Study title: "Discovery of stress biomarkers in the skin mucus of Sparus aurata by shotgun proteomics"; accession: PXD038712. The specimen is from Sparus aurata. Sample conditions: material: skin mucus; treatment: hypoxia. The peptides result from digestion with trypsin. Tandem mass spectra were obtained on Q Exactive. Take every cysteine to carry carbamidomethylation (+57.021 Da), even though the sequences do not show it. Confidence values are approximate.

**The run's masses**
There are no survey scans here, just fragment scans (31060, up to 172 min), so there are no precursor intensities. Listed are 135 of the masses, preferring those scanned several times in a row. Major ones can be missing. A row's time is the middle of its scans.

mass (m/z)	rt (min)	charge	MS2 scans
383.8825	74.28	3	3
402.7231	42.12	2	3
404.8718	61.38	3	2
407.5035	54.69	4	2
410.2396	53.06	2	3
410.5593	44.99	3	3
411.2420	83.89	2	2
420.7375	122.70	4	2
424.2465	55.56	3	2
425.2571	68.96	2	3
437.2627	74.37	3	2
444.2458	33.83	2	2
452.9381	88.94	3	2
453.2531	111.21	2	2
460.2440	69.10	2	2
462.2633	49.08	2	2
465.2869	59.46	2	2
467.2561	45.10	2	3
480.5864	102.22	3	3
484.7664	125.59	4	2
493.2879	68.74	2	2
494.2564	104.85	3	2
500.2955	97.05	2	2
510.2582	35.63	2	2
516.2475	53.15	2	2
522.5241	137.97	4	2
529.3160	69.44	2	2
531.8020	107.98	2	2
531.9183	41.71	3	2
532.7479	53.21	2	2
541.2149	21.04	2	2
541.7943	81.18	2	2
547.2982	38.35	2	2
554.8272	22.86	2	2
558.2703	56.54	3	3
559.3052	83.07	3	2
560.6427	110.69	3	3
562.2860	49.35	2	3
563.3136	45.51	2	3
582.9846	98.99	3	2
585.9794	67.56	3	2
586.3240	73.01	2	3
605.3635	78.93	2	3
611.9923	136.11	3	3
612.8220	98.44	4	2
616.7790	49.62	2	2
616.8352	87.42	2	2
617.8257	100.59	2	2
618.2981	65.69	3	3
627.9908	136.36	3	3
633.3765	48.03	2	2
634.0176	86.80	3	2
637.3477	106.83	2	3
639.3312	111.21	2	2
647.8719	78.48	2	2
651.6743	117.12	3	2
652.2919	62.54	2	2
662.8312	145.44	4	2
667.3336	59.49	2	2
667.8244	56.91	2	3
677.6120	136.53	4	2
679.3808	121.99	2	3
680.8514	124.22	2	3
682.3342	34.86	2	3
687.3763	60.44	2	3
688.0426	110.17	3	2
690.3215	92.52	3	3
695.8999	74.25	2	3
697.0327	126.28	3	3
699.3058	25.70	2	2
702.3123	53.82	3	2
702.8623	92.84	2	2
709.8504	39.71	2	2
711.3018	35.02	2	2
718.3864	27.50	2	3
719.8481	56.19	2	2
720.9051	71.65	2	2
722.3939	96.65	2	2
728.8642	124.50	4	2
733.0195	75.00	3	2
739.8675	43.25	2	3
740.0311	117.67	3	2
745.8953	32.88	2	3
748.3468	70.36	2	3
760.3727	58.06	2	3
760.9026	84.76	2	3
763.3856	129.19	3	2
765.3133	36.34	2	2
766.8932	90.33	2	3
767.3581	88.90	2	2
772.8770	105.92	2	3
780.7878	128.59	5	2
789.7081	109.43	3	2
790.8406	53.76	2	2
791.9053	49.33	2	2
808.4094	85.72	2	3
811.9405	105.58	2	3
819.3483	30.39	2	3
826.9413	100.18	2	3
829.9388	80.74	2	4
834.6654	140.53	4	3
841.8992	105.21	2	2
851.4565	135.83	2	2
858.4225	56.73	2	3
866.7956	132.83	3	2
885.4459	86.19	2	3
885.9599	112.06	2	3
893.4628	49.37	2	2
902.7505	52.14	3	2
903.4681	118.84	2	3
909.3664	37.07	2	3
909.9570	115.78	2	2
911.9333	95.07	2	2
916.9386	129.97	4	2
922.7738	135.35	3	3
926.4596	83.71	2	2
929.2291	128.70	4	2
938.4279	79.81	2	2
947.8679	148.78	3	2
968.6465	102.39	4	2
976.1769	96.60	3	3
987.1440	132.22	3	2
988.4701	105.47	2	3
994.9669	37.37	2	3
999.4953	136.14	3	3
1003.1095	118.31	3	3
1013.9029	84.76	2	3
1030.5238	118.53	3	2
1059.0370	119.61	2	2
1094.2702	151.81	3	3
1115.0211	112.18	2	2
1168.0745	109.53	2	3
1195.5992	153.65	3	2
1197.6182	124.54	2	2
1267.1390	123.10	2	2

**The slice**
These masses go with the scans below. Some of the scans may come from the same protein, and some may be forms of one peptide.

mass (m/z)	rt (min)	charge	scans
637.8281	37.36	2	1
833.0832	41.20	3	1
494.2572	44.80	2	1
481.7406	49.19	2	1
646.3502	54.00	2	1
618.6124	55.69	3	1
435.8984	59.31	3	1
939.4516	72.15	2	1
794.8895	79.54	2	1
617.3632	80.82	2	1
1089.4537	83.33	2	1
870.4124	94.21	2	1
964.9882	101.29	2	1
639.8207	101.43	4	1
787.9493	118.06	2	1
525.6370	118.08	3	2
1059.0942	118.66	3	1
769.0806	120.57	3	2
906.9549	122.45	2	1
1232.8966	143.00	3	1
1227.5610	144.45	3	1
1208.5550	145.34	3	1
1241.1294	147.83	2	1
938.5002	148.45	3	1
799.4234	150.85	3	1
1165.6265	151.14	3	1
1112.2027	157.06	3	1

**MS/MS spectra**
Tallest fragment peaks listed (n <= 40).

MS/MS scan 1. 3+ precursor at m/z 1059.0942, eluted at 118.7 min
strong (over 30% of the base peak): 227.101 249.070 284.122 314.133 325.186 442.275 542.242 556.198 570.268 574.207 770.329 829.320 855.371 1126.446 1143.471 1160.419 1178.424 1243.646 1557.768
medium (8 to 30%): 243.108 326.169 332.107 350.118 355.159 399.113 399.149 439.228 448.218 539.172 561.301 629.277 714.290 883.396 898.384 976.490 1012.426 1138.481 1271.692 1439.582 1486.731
First choice: QGDDASPVQNMPESPIDTDPADATEEDTDD (confidence 0.90)
Source protein: Alpha-synuclein-like (LOC115593266, A0A671VE22)
Ions assigned: y2 at 249.070 | internal DPA at 284.122 | internal PES at 314.133 | internal PVQ at 325.186 | internal PID at 326.169 | y3-18 at 332.107 | y3 at 350.118 | internal PADA at 355.159 | b4-17 at 399.113 | internal DPAD at 399.149 | internal PVQN at 439.228 | internal PIDTD at 542.242 | b6-18 at 556.198 | internal PVQNM at 570.268 | b6 at 574.207 | b8 at 770.329 | b9 at 898.384 | b10 at 1012.426 | b11-17 at 1126.446 | b11 at 1143.471 | y11-18 at 1160.419 | y11 at 1178.424 | b14-17 at 1439.582
Further peaks fit a co-eluting peptide: AAAYALADQPAVNAVIDDTTK, 2+, precursor 1059.54. Ions: b5 at 448.218 | b6 at 561.301 | y9 at 976.490 | y12 at 1243.646 | y14 at 1486.731 | y15 at 1557.768

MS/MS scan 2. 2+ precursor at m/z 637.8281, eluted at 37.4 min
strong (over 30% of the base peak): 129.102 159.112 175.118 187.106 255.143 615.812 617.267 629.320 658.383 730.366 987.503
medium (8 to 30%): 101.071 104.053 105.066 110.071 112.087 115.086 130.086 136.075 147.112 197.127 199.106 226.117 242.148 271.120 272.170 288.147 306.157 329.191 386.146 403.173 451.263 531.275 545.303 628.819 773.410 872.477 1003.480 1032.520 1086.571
First choice: MRDVDLTATPR (confidence 0.99)
Source protein: Hemopexin (hpxb, A0A671UBA2)
Ions assigned: Imm-M at 104.053 | Imm-R-17 at 112.087 | y1 at 175.118 | internal TP at 199.106 | y2-17 at 255.143 | b2-17 at 271.120 | y2 at 272.170 | b2 at 288.147 | b3-17 at 386.146 | b3 at 403.173 | y5 at 545.303 | b5 at 617.267 | parent-18^2 at 628.819 | y6 at 658.383 | y7 at 773.410 | y8 at 872.477 | y9 at 987.503 | b9 at 1003.480

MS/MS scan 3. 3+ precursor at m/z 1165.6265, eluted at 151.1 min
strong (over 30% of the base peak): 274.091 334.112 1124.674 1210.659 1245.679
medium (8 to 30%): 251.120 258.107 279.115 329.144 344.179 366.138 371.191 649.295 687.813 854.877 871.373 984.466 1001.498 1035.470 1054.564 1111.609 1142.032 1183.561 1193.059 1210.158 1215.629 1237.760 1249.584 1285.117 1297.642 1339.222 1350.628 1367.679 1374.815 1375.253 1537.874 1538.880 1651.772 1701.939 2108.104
First choice: MFLQEVASVAPTLPFYYYHIPAVTGVNVLVR (confidence 0.90)
Source protein: N-acetylneuraminate lyase (npl, A0A671X4G8)
Ions assigned: a2 at 251.120 | b2 at 279.115 | internal LQE at 371.191 | b5 at 649.295 | internal PFYYYH at 871.373 | y18^2 at 1054.564 | y11 at 1124.674 | y21^2 at 1210.158 | y21^2 13C at 1210.659 | y12 at 1237.760 | y22^2 at 1245.679 | y13 at 1374.815 | y14 at 1537.874 | y14 13C at 1538.880 | y18 at 2108.104

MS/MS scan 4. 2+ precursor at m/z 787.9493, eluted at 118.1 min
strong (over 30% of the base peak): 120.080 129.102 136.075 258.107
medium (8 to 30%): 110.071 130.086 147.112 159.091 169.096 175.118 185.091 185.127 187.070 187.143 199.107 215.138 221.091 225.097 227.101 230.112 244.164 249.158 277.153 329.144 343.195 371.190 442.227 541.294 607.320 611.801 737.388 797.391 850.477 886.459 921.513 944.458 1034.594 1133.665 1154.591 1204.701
First choice: ADAIAVIAPSFFKPK (confidence 0.99)
Source protein: N-acetylneuraminate lyase (npl, A0A671X4G8)
Ions assigned: Imm-F at 120.080 | y1-18 at 129.102 | y1-17 at 130.086 | y1 at 147.112 | internal AP at 169.096 | internal PS at 185.091 | internal AI at 185.127 | b2 at 187.070 | a3 at 230.112 | y2 at 244.164 | b3 at 258.107 | a4 at 343.195 | b4 at 371.190 | b5 at 442.227 | b6 at 541.294 | internal PSFFK at 607.320 | y7 at 850.477 | y8 at 921.513 | y9 at 1034.594 | y10 at 1133.665 | y11 at 1204.701

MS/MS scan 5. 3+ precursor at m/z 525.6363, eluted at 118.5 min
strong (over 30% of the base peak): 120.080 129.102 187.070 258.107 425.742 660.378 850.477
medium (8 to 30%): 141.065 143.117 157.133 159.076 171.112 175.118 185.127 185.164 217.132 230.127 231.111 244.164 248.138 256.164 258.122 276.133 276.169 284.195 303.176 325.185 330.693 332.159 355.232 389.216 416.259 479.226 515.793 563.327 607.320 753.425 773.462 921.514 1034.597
Same neutral mass as scan 4, in a different charge state and at about the same time. Shared peaks include that scan's b2, b3, y2, y7, y8 and y9.
First choice: ADAIAVIAPSFFKPK (confidence 0.99)
Source protein: N-acetylneuraminate lyase (npl, A0A671X4G8)
Ions assigned: Imm-F at 120.080 | y1-18 at 129.102 | a2 at 159.076 | b2 at 187.070 | y2 at 244.164 | internal AIA at 256.164 | b3 at 258.107 | internal IAV at 284.195 | y5-17^2 at 325.185 | internal PSF at 332.159 | y3-17 at 355.232 | y7^2 at 425.742 | internal PSFF at 479.226 | internal PSFFK at 607.320 | y6 at 753.425 | y7 at 850.477 | y8 at 921.514 | y9 at 1034.597
Further peaks fit a co-eluting peptide: QFLPFLQR, 2+, precursor 524.80. Ions: y1 at 175.118 | b2 at 276.133 | y2 at 303.176 | b3 at 389.216 | y3 at 416.259 | y4 at 563.327 | y5 at 660.378 | y6 at 773.462

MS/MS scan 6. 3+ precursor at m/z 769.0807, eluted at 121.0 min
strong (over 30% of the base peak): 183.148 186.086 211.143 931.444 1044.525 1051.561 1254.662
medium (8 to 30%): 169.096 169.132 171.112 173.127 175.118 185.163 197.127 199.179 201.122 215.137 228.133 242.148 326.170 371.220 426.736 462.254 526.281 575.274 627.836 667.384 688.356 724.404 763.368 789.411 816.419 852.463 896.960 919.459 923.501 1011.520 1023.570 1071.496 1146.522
First choice: no reliable match

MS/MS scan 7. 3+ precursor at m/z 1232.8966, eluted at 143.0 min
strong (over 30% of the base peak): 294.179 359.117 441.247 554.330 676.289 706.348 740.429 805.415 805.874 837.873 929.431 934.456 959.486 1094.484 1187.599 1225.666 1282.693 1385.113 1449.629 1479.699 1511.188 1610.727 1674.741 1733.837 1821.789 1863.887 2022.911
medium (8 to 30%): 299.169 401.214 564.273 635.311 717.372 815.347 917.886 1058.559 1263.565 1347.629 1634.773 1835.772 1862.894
First choice: GIQDDFPGVPTHLDAAVECPQGECM[Oxidation]TDSVLFFK (confidence 0.90)
Source protein: Hemopexin (hpxb, A0A671UBA2)
Ions assigned: y2 at 294.179 | b3 at 299.169 | internal QDD at 359.117 | internal FPGV at 401.214 | y3 at 441.247 | y4 at 554.330 | internal PTHLD at 564.273 | internal PTHLDA at 635.311 | b6 at 676.289 | y6 at 740.429 | y14-64^2 at 805.874 | y14^2 at 837.873 | y15^2 at 917.886 | b9 at 929.431 | y10 at 1263.565 | y12 at 1449.629 | y27^2 at 1511.188 | b16 at 1634.773 | y14 at 1674.741 | b17 at 1733.837 | b18 at 1862.894 | b18 13C at 1863.887 | b19 at 2022.911

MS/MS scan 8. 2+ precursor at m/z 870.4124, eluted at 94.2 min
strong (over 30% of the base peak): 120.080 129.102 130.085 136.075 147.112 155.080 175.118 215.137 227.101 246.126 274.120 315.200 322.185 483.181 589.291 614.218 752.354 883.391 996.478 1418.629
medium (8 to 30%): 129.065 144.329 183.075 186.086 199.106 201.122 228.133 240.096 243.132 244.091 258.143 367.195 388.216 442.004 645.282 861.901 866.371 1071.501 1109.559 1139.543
First choice: QGAENMILMYSNGPSK (confidence 0.99)
Source protein: protein kinase C (PKN2, A0A671XPI9)
Ions assigned: internal GA at 129.065 | y1-18 at 129.102 | y1-17 at 130.085 | Imm-Y at 136.075 | y1 at 147.112 | internal GP at 155.080 | b2 at 186.086 | b3-17 at 240.096 | internal EN at 244.091 | y4 at 388.216 | b5-17 at 483.181 | y6 at 589.291 | b6-17 at 614.218 | y7 at 752.354 | y8-17 at 866.371 | y8 at 883.391 | y9 at 996.478 | y10 at 1109.559

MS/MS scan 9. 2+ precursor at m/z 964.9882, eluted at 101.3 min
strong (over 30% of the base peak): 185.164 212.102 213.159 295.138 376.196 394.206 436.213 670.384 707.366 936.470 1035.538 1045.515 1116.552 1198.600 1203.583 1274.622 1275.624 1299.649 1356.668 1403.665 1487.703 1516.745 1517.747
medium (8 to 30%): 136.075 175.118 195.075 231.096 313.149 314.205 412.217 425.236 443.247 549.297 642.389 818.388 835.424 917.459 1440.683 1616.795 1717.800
First choice: not identified

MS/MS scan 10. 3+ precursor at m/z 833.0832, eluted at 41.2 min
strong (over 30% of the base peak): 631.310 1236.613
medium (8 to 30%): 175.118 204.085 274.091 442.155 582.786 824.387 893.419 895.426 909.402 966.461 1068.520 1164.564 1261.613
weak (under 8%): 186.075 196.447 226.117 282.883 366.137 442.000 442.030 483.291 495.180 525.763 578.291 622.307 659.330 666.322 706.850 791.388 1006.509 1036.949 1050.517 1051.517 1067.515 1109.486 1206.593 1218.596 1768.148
First choice: KPTGSTSPPAGSPAPPTAASASTATMR (confidence 0.90)
Source protein: Tuberin (TSC2, A0A671TKA1)
Ions assigned: y1 at 175.118 | internal PAG at 226.117 | b12-18^2 at 525.763 | y12^2 at 582.786 | y13-18^2 at 622.307 | y13^2 at 631.310 | b7 at 659.330 | y6 at 666.322 | b16-18^2 at 706.850 | y8 at 824.387 | y9 at 895.426 | y10 at 966.461 | b12-18 at 1050.517 | b12-18 13C at 1051.517 | y11 at 1067.515 | b12 at 1068.520 | y12 at 1164.564 | b14-18 at 1218.596 | b14 at 1236.613 | y13 at 1261.613

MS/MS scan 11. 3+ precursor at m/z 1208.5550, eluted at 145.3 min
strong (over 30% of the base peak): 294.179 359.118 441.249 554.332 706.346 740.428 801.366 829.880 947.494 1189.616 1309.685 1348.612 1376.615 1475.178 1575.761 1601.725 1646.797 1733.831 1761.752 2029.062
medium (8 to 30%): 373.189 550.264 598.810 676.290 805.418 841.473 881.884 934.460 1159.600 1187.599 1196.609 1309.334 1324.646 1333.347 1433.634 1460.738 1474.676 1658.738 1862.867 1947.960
Against scan 7, the neutral mass is about 73.02 Da lighter. The peaks in common include that scan's y2, y3, y4 and y6. Moved by the same mass: that scan's y12 to 1376.615 (y11 here).
First choice: IQDDFPGVPTHLDAAVECPQGECMTDSVLFFK (confidence 0.55)
Source protein: Hemopexin (hpxb, A0A671UBA2), if the peptide is right
Ions assigned: y2 at 294.179 | internal QDD at 359.118 | y3 at 441.249 | y4 at 554.332 | y6 at 740.428 | y14^2 at 829.880 | y11 at 1376.615 | y12 at 1433.634 | y14 at 1658.738

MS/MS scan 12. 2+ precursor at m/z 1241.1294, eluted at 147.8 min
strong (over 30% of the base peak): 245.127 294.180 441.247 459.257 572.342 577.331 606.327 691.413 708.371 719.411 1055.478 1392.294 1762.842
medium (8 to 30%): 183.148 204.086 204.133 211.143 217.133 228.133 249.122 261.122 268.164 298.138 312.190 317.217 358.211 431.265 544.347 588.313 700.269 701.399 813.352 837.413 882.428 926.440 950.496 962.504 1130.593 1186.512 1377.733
First choice: FPLTFIPEANCQILEMPYIGK (confidence 0.99)
Source protein: Serpin B6 (LOC115569725, A0A671Z396)
Ions assigned: internal PL-28 at 183.148 | y2 at 204.133 | internal PL at 211.143 | a2 at 217.133 | b2 at 245.127 | internal TF at 249.122 | internal PY at 261.122 | internal PLT-18 at 294.180 | internal PEA at 298.138 | internal PLT at 312.190 | y3 at 317.217 | b3 at 358.211 | a4 at 431.265 | b4-18 at 441.247 | b4 at 459.257 | internal PLTFI at 572.342 | y5 at 577.331 | b5-18 at 588.313 | b5 at 606.327 | a6 at 691.413 | internal PEANCQ at 700.269 | b6-18 at 701.399 | y6 at 708.371 | b6 at 719.411 | y7 at 837.413 | y8 at 950.496 | b10 at 1130.593 | y15 at 1762.842

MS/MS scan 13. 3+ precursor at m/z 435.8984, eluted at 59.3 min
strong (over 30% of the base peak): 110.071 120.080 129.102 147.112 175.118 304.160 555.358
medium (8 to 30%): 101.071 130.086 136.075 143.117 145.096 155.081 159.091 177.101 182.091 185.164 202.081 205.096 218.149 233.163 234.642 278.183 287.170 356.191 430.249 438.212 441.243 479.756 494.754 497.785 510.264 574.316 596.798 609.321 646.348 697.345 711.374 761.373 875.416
First choice: IGFLNDKVDER (confidence 0.99)
Source protein: 5'-nucleotidase (NT5C3B, A0A671XPD1)
Ions assigned: Imm-F at 120.080 | a2 at 143.117 | y1 at 175.118 | y2 at 304.160 | y7^2 at 438.212 | y8^2 at 494.754 | y10^2 at 596.798 | y5 at 646.348 | y6 at 761.373 | y7 at 875.416

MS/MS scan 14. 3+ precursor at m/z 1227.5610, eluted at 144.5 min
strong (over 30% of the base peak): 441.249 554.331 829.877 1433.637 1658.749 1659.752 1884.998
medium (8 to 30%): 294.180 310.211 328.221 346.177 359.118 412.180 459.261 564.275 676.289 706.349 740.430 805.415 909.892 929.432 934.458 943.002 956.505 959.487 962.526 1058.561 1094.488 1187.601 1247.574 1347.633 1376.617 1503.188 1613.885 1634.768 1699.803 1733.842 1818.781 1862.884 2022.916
Against scan 7, the neutral mass is about 16.01 Da lighter. Recurring here: that scan's b16, b17, b18, b19, y2, y3, y4 and y6. Shifted by that mass, divided by the ion's charge: scan 7's y10 to 1247.574, y12 to 1433.637, y14 to 1658.749, y14^2 to 829.877, y15^2 to 909.892.
First choice: GIQDDFPGVPTHLDAAVECPQGECMTDSVLFFK (confidence 0.90)
Source protein: Hemopexin (hpxb, A0A671UBA2)
Ions assigned: y2 at 294.180 | internal QDD at 359.118 | internal PQGE at 412.180 | y3 at 441.249 | y4 at 554.331 | internal PTHLD at 564.275 | b6 at 676.289 | y6 at 740.430 | y14^2 at 829.877 | y15^2 at 909.892 | b9 at 929.432 | y8 at 956.505 | y10 at 1247.574 | y11 at 1376.617 | y12 at 1433.637 | y27^2 at 1503.188 | b16 at 1634.768 | y14 at 1658.749 | y14 13C at 1659.752 | b17 at 1733.842 | y15 at 1818.781 | b18 at 1862.884 | b19 at 2022.916

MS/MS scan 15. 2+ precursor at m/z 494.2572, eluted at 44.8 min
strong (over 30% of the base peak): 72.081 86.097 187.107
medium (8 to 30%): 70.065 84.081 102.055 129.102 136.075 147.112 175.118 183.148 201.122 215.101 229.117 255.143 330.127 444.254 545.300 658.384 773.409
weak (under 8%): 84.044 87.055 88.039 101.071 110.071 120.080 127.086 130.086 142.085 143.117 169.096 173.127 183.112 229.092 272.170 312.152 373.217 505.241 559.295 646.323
Compared with scan 2, the neutral mass is about 287.14 Da lighter. Shared peaks include that scan's y1, y2, y5, y6 and y7. Shifted by that mass: that scan's b5 to 330.127 (b3 here).
First choice: DVDLTATPR (confidence 0.99)
Source protein: Hemopexin (hpxb, A0A671UBA2)
Ions assigned: Imm-P at 70.065 | Imm-V at 72.081 | Imm-L/I at 86.097 | a1 at 88.039 | y1 at 175.118 | a2 at 187.107 | internal DL-28 at 201.122 | b2 at 215.101 | internal DL at 229.117 | y2-17 at 255.143 | y2 at 272.170 | b3 at 330.127 | y3 at 373.217 | y4 at 444.254 | y5 at 545.300 | y6 at 658.384 | y7 at 773.409

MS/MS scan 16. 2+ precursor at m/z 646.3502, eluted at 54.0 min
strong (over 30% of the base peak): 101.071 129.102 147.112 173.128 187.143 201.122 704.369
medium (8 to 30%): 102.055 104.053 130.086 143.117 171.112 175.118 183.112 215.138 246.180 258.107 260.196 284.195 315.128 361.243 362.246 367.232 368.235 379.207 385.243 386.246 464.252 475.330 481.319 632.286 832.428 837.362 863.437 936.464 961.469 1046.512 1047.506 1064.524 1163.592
First choice: KVQETLESMVK (confidence 0.99)
Source protein: 5'-nucleotidase (NT5C3B, A0A671XPD1)
Ions assigned: Imm-Q at 101.071 | Imm-E at 102.055 | Imm-M at 104.053 | y1-18 at 129.102 | y1-17 at 130.086 | y1 at 147.112 | y2 at 246.180 | y4 at 464.252 | y8 at 936.464 | b9 at 1046.512 | y9-17 at 1047.506 | y9 at 1064.524 | y10 at 1163.592

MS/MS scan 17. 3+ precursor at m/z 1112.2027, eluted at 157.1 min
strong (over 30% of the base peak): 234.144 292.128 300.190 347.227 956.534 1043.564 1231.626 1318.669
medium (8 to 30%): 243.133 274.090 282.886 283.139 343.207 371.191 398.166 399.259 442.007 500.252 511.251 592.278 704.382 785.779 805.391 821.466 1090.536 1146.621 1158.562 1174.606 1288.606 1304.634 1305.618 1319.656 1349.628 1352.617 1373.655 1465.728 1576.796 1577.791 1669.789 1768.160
First choice: SVLVSMGMVDAFDIAMSDFSGMSPANDLVLSK (confidence 0.90)
Source protein: Serpin B6 (LOC115569725, A0A671Z396)
Ions assigned: y2 at 234.144 | internal PAN at 283.139 | internal FSG at 292.128 | b3 at 300.190 | y3 at 347.227 | internal PAND at 398.166 | b4 at 399.259 | internal PANDL at 511.251 | b8 at 805.391 | y9 at 956.534 | y10 at 1043.564 | b11 at 1090.536 | y11 at 1174.606 | y12 at 1231.626 | y13 at 1318.669 | b13 at 1352.617

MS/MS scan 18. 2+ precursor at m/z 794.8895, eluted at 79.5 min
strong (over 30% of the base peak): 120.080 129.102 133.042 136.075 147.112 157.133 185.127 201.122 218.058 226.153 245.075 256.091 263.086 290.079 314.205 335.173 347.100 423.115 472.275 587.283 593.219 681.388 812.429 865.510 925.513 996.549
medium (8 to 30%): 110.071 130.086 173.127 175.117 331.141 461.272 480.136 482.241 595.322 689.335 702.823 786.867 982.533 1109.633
First choice: AIPKPVTSAMIGCED (confidence 0.90)
Source protein: Hemopexin (hpxb, A0A671UBA2)
Ions assigned: Imm-C(cam) at 133.042 | a2 at 157.133 | b2 at 185.127 | y2-18 at 245.075 | y2 at 263.086 | internal IGC at 331.141 | internal GCE at 347.100 | y3 at 423.115 | y4 at 480.136 | internal PVTSAM at 587.283 | y5 at 593.219 | y13^2 at 702.823 | b9 at 865.510 | b10 at 996.549 | b11 at 1109.633

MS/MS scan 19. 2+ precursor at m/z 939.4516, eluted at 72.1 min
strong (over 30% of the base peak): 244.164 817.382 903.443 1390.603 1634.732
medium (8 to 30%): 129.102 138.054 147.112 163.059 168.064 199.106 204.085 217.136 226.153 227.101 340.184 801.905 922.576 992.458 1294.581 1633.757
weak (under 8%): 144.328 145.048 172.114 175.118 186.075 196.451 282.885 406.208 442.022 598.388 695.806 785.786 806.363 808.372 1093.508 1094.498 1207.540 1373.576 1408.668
First choice: MIPELSNTSVCMRDPK (confidence 0.99)
Source protein: 5'-nucleotidase (NT5C3B, A0A671XPD1)
Ions assigned: y1-18 at 129.102 | y1 at 147.112 | internal PE-28 at 199.106 | a2 at 217.136 | y2-18 at 226.153 | internal PE at 227.101 | y2 at 244.164 | internal IPE at 340.184 | y6 at 806.363 | y14-18^2 at 808.372 | y14^2 at 817.382 | y8 at 992.458 | y9 at 1093.508 | y10 at 1207.540 | y11 at 1294.581 | y14 at 1633.757 | b14 at 1634.732

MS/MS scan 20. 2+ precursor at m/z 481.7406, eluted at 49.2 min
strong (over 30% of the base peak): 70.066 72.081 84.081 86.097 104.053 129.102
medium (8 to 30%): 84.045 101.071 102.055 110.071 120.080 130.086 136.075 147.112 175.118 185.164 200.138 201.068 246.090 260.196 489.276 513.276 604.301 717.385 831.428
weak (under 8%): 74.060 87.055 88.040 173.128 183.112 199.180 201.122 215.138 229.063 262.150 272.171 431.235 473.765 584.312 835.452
First choice: MNLDNLSR (confidence 0.99)
Source protein: Si:dkey-85k7.12 (A0A671UPQ6)
Ions assigned: Imm-L/I at 86.097 | Imm-N at 87.055 | Imm-D at 88.040 | Imm-M at 104.053 | y1 at 175.118 | b2-17 at 229.063 | b2 at 246.090 | y2 at 262.150 | y4 at 489.276 | y5 at 604.301 | y6 at 717.385 | y7 at 831.428

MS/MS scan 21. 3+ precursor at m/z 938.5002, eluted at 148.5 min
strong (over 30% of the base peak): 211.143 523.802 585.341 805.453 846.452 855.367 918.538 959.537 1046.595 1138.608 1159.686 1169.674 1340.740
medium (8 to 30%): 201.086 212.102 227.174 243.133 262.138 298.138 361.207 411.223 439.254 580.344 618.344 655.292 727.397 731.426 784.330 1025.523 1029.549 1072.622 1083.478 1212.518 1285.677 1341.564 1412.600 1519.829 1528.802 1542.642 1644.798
First choice: KTPAELSPNSLFGMGNPLLDISAVVDK (confidence 0.99)
Source protein: adenosine kinase (ADK, A0A671YU26)
Ions assigned: internal AE at 201.086 | internal PL at 211.143 | internal PN at 212.102 | internal LL at 227.174 | internal EL at 243.133 | y2 at 262.138 | internal PAE at 298.138 | y3 at 361.207 | internal PAEL at 411.223 | internal PLLD at 439.254 | y11^2 at 585.341 | y6 at 618.344 | b7 at 727.397 | y7 at 731.426 | y8 at 846.452 | y9 at 959.537 | b10 at 1025.523 | y10 at 1072.622 | b11 at 1138.608 | y11 at 1169.674 | b12 at 1285.677 | y13 at 1340.740 | y15 at 1528.802 | b16 at 1644.798

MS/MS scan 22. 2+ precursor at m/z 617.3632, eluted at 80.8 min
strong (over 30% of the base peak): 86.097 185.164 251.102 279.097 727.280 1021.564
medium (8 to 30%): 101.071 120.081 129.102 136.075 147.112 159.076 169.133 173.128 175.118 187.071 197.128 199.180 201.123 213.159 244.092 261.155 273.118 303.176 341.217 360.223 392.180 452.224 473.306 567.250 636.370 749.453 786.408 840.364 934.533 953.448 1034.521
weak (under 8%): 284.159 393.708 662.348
First choice: VLSGQIYLVGGK (confidence 0.99)
Source protein: Glutathione S-transferase (GST3, M9P0A9)
Ions assigned: Imm-L/I at 86.097 | Imm-Q at 101.071 | y1-18 at 129.102 | Imm-Y at 136.075 | y1 at 147.112 | internal LS-28 at 173.128 | a2 at 185.164 | internal LS at 201.123 | b2 at 213.159 | y3 at 261.155 | internal SGQ at 273.118 | y4 at 360.223 | y5 at 473.306 | y6 at 636.370 | y7 at 749.453 | y9 at 934.533 | y10 at 1021.564

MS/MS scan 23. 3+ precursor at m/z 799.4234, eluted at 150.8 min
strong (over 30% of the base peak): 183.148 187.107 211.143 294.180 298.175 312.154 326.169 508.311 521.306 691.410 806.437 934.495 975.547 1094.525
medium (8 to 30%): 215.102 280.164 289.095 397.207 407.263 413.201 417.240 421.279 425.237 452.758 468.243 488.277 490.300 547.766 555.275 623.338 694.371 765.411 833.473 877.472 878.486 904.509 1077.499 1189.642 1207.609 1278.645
First choice: DVPLPISPIDAALCGADGINLFK (confidence 0.99)
Source protein: Hemopexin (hpxb, A0A671UBA2)
Ions assigned: internal PL-28 at 183.148 | a2 at 187.107 | internal PL at 211.143 | b2 at 215.102 | internal PIS-18 at 280.164 | internal CGA at 289.095 | y2 at 294.180 | internal PIS at 298.175 | b3 at 312.154 | internal PID at 326.169 | internal PIDA at 397.207 | y3 at 407.263 | internal SPID at 413.201 | internal PLPI at 421.279 | b4 at 425.237 | internal PIDAA at 468.243 | internal PLPIS at 508.311 | y4 at 521.306 | y10^2 at 547.766 | internal PISPID at 623.338 | y6 at 691.410 | y7 at 806.437 | y8 at 877.472 | y9 at 934.495 | y10-17 at 1077.499 | y10 at 1094.525 | b12 at 1189.642 | y11 at 1207.609 | y12 at 1278.645

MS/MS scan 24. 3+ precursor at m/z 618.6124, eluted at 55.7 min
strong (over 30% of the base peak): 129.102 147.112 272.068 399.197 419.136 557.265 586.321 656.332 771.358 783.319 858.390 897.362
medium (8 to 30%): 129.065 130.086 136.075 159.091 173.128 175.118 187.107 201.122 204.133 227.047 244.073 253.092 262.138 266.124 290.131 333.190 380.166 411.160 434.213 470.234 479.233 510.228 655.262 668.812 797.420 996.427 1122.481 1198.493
First choice: CQ[Ammonia-loss]FVHQNVSDVSAHDK (confidence 0.75)
Source protein: Si:dkey-85k7.12 (A0A671UPQ6), if the peptide is right
Ions assigned: y1-18 at 129.102 | y1-17 at 130.086 | y1 at 147.112 | internal VS at 187.107 | a2 at 244.073 | internal HD at 253.092 | y2 at 262.138 | internal HQ at 266.124 | b2 at 272.068 | internal HQN at 380.166 | y3 at 399.197 | internal SAHD at 411.160 | b3 at 419.136 | y4 at 470.234 | y9^2 at 479.233 | y5 at 557.265 | b5 at 655.262 | y6 at 656.332 | y12^2 at 668.812 | y7 at 771.358 | b6 at 783.319 | y8 at 858.390 | b7 at 897.362 | b8 at 996.427 | b10 at 1198.493

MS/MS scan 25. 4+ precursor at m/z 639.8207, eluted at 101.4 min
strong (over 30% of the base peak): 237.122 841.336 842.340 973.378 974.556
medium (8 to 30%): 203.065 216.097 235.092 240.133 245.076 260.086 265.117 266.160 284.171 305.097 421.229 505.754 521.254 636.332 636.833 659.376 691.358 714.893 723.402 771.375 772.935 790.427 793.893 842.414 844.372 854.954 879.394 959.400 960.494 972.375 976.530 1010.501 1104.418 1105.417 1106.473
First choice: TYSDGLDEMVQSQKPLMVIHHK (confidence 0.90)
Source protein: Anterior gradient 1 (agr1, A0A671VTW1)
Ions assigned: a2 at 237.122 | internal SDG at 260.086 | b2 at 265.117 | y2-18 at 266.160 | y2 at 284.171 | y3 at 421.229 | y11^2 at 659.376 | y12-17^2 at 714.893 | y12^2 at 723.402 | y13^2 at 772.935 | y16^2 at 960.494 | y8 at 974.556

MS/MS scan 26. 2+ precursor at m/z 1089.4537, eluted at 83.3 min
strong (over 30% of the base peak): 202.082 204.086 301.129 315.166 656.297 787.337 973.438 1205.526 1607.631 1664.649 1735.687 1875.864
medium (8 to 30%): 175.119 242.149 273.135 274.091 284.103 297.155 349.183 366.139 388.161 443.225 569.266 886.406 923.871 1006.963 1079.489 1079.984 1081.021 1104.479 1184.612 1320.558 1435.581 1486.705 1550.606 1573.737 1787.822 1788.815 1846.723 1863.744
First choice: NSLQAGGDDDTMSVMSGYSSR (confidence 0.99)
Source protein: Cohesin subunit SA (STAG2, A0A671YXC6)
Ions assigned: y1 at 175.119 | b2 at 202.082 | internal LQ at 242.149 | b3-18 at 297.155 | b3 at 315.166 | y3 at 349.183 | b4 at 443.225 | y5 at 569.266 | y6 at 656.297 | y7 at 787.337 | y8 at 886.406 | y18-17^2 at 923.871 | y9 at 973.438 | y10 at 1104.479 | y11 at 1205.526 | y12 at 1320.558 | y13 at 1435.581 | y14 at 1550.606 | y15 at 1607.631 | y16 at 1664.649 | y17 at 1735.687 | y18-17 at 1846.723 | y18 at 1863.744

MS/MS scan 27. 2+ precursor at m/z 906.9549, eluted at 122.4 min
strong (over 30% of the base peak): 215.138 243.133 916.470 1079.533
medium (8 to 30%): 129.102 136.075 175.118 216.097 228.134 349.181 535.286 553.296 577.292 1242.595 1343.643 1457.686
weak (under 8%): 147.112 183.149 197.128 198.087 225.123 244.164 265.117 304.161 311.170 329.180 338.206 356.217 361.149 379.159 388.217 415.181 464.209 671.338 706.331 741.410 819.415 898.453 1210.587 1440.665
First choice: ELLNTYYPIEIDSSR (confidence 0.99)
Source protein: 5'-nucleotidase (NT5C3B, A0A671XPD1)
Ions assigned: Imm-Y at 136.075 | y1 at 175.118 | internal NT-18 at 198.087 | a2 at 215.138 | internal NT at 216.097 | b2-18 at 225.123 | internal LN at 228.134 | b2 at 243.133 | internal TY at 265.117 | internal LNT-18 at 311.170 | internal LNT at 329.180 | b3-18 at 338.206 | y3 at 349.181 | b3 at 356.217 | internal NTY-18 at 361.149 | internal NTY at 379.159 | y4 at 464.209 | b5-18 at 553.296 | y5 at 577.292 | y6 at 706.331 | y7 at 819.415 | y8 at 916.470 | y9 at 1079.533 | y10 at 1242.595 | y11 at 1343.643 | y12-17 at 1440.665 | y12 at 1457.686

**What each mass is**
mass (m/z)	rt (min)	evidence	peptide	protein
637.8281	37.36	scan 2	MRDVDLTATPR	hpxb
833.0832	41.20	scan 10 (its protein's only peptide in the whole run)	KPTGSTSPPAGSPAPPTAASASTATMR	TSC2 (rests on one peptide)
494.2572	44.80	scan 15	DVDLTATPR	hpxb
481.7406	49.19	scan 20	MNLDNLSR	Si:dkey-85k7.12 (A0A671UPQ6)
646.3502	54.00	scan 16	KVQETLESMVK	NT5C3B
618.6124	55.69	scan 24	CQ[Ammonia-loss]FVHQNVSDVSAHDK (uncertain)	Si:dkey-85k7.12 (A0A671UPQ6), if the peptide is right
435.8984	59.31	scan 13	IGFLNDKVDER	NT5C3B
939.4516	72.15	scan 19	MIPELSNTSVCMRDPK	NT5C3B
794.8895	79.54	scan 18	AIPKPVTSAMIGCED	hpxb
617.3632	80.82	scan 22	VLSGQIYLVGGK	GST3
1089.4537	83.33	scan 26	NSLQAGGDDDTMSVMSGYSSR	STAG2
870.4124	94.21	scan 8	QGAENMILMYSNGPSK	PKN2
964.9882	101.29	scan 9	unknown	-
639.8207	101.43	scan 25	TYSDGLDEMVQSQKPLMVIHHK	agr1
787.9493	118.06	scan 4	ADAIAVIAPSFFKPK	npl
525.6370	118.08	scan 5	ADAIAVIAPSFFKPK	npl
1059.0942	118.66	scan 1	QGDDASPVQNMPESPIDTDPADATEEDTDD	Alpha-synuclein-like (A0A671VE22)
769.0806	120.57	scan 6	unknown	-
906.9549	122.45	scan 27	ELLNTYYPIEIDSSR	NT5C3B
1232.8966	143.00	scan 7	GIQDDFPGVPTHLDAAVECPQGECM[Oxidation]TDSVLFFK	hpxb
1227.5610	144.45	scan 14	GIQDDFPGVPTHLDAAVECPQGECMTDSVLFFK	hpxb
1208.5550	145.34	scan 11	IQDDFPGVPTHLDAAVECPQGECMTDSVLFFK (uncertain)	hpxb, if the peptide is right
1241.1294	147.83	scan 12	FPLTFIPEANCQILEMPYIGK	Serpin B6 (A0A671Z396)
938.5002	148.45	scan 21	KTPAELSPNSLFGMGNPLLDISAVVDK	ADK
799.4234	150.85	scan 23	DVPLPISPIDAALCGADGINLFK	hpxb
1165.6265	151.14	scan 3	MFLQEVASVAPTLPFYYYHIPAVTGVNVLVR	npl
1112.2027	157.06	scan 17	SVLVSMGMVDAFDIAMSDFSGMSPANDLVLSK	Serpin B6 (A0A671Z396)

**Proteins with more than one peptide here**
- Scans 2, 7, 14, 15, 18 and 23: 5 peptides of Hemopexin (hpxb, A0A671UBA2). These scans cover residues 132-164, 364-374, 379-401 and 421-435 of its 435 residues. Scan 11 may belong here too.
- Scans 3, 4 and 5: 2 peptides of N-acetylneuraminate lyase (npl, A0A671X4G8). These scans cover residues 109-123 and 130-160 of its 310 residues.
- Scans 12 and 17: 2 peptides of Serpin B6 (LOC115569725, A0A671Z396). These scans cover residues 249-269 and 331-362 of its 425 residues.
- Scans 13, 16, 19 and 27: 4 peptides of 5'-nucleotidase (NT5C3B, A0A671XPD1). These scans cover residues 8-34, 83-97 and 254-264 of its 296 residues.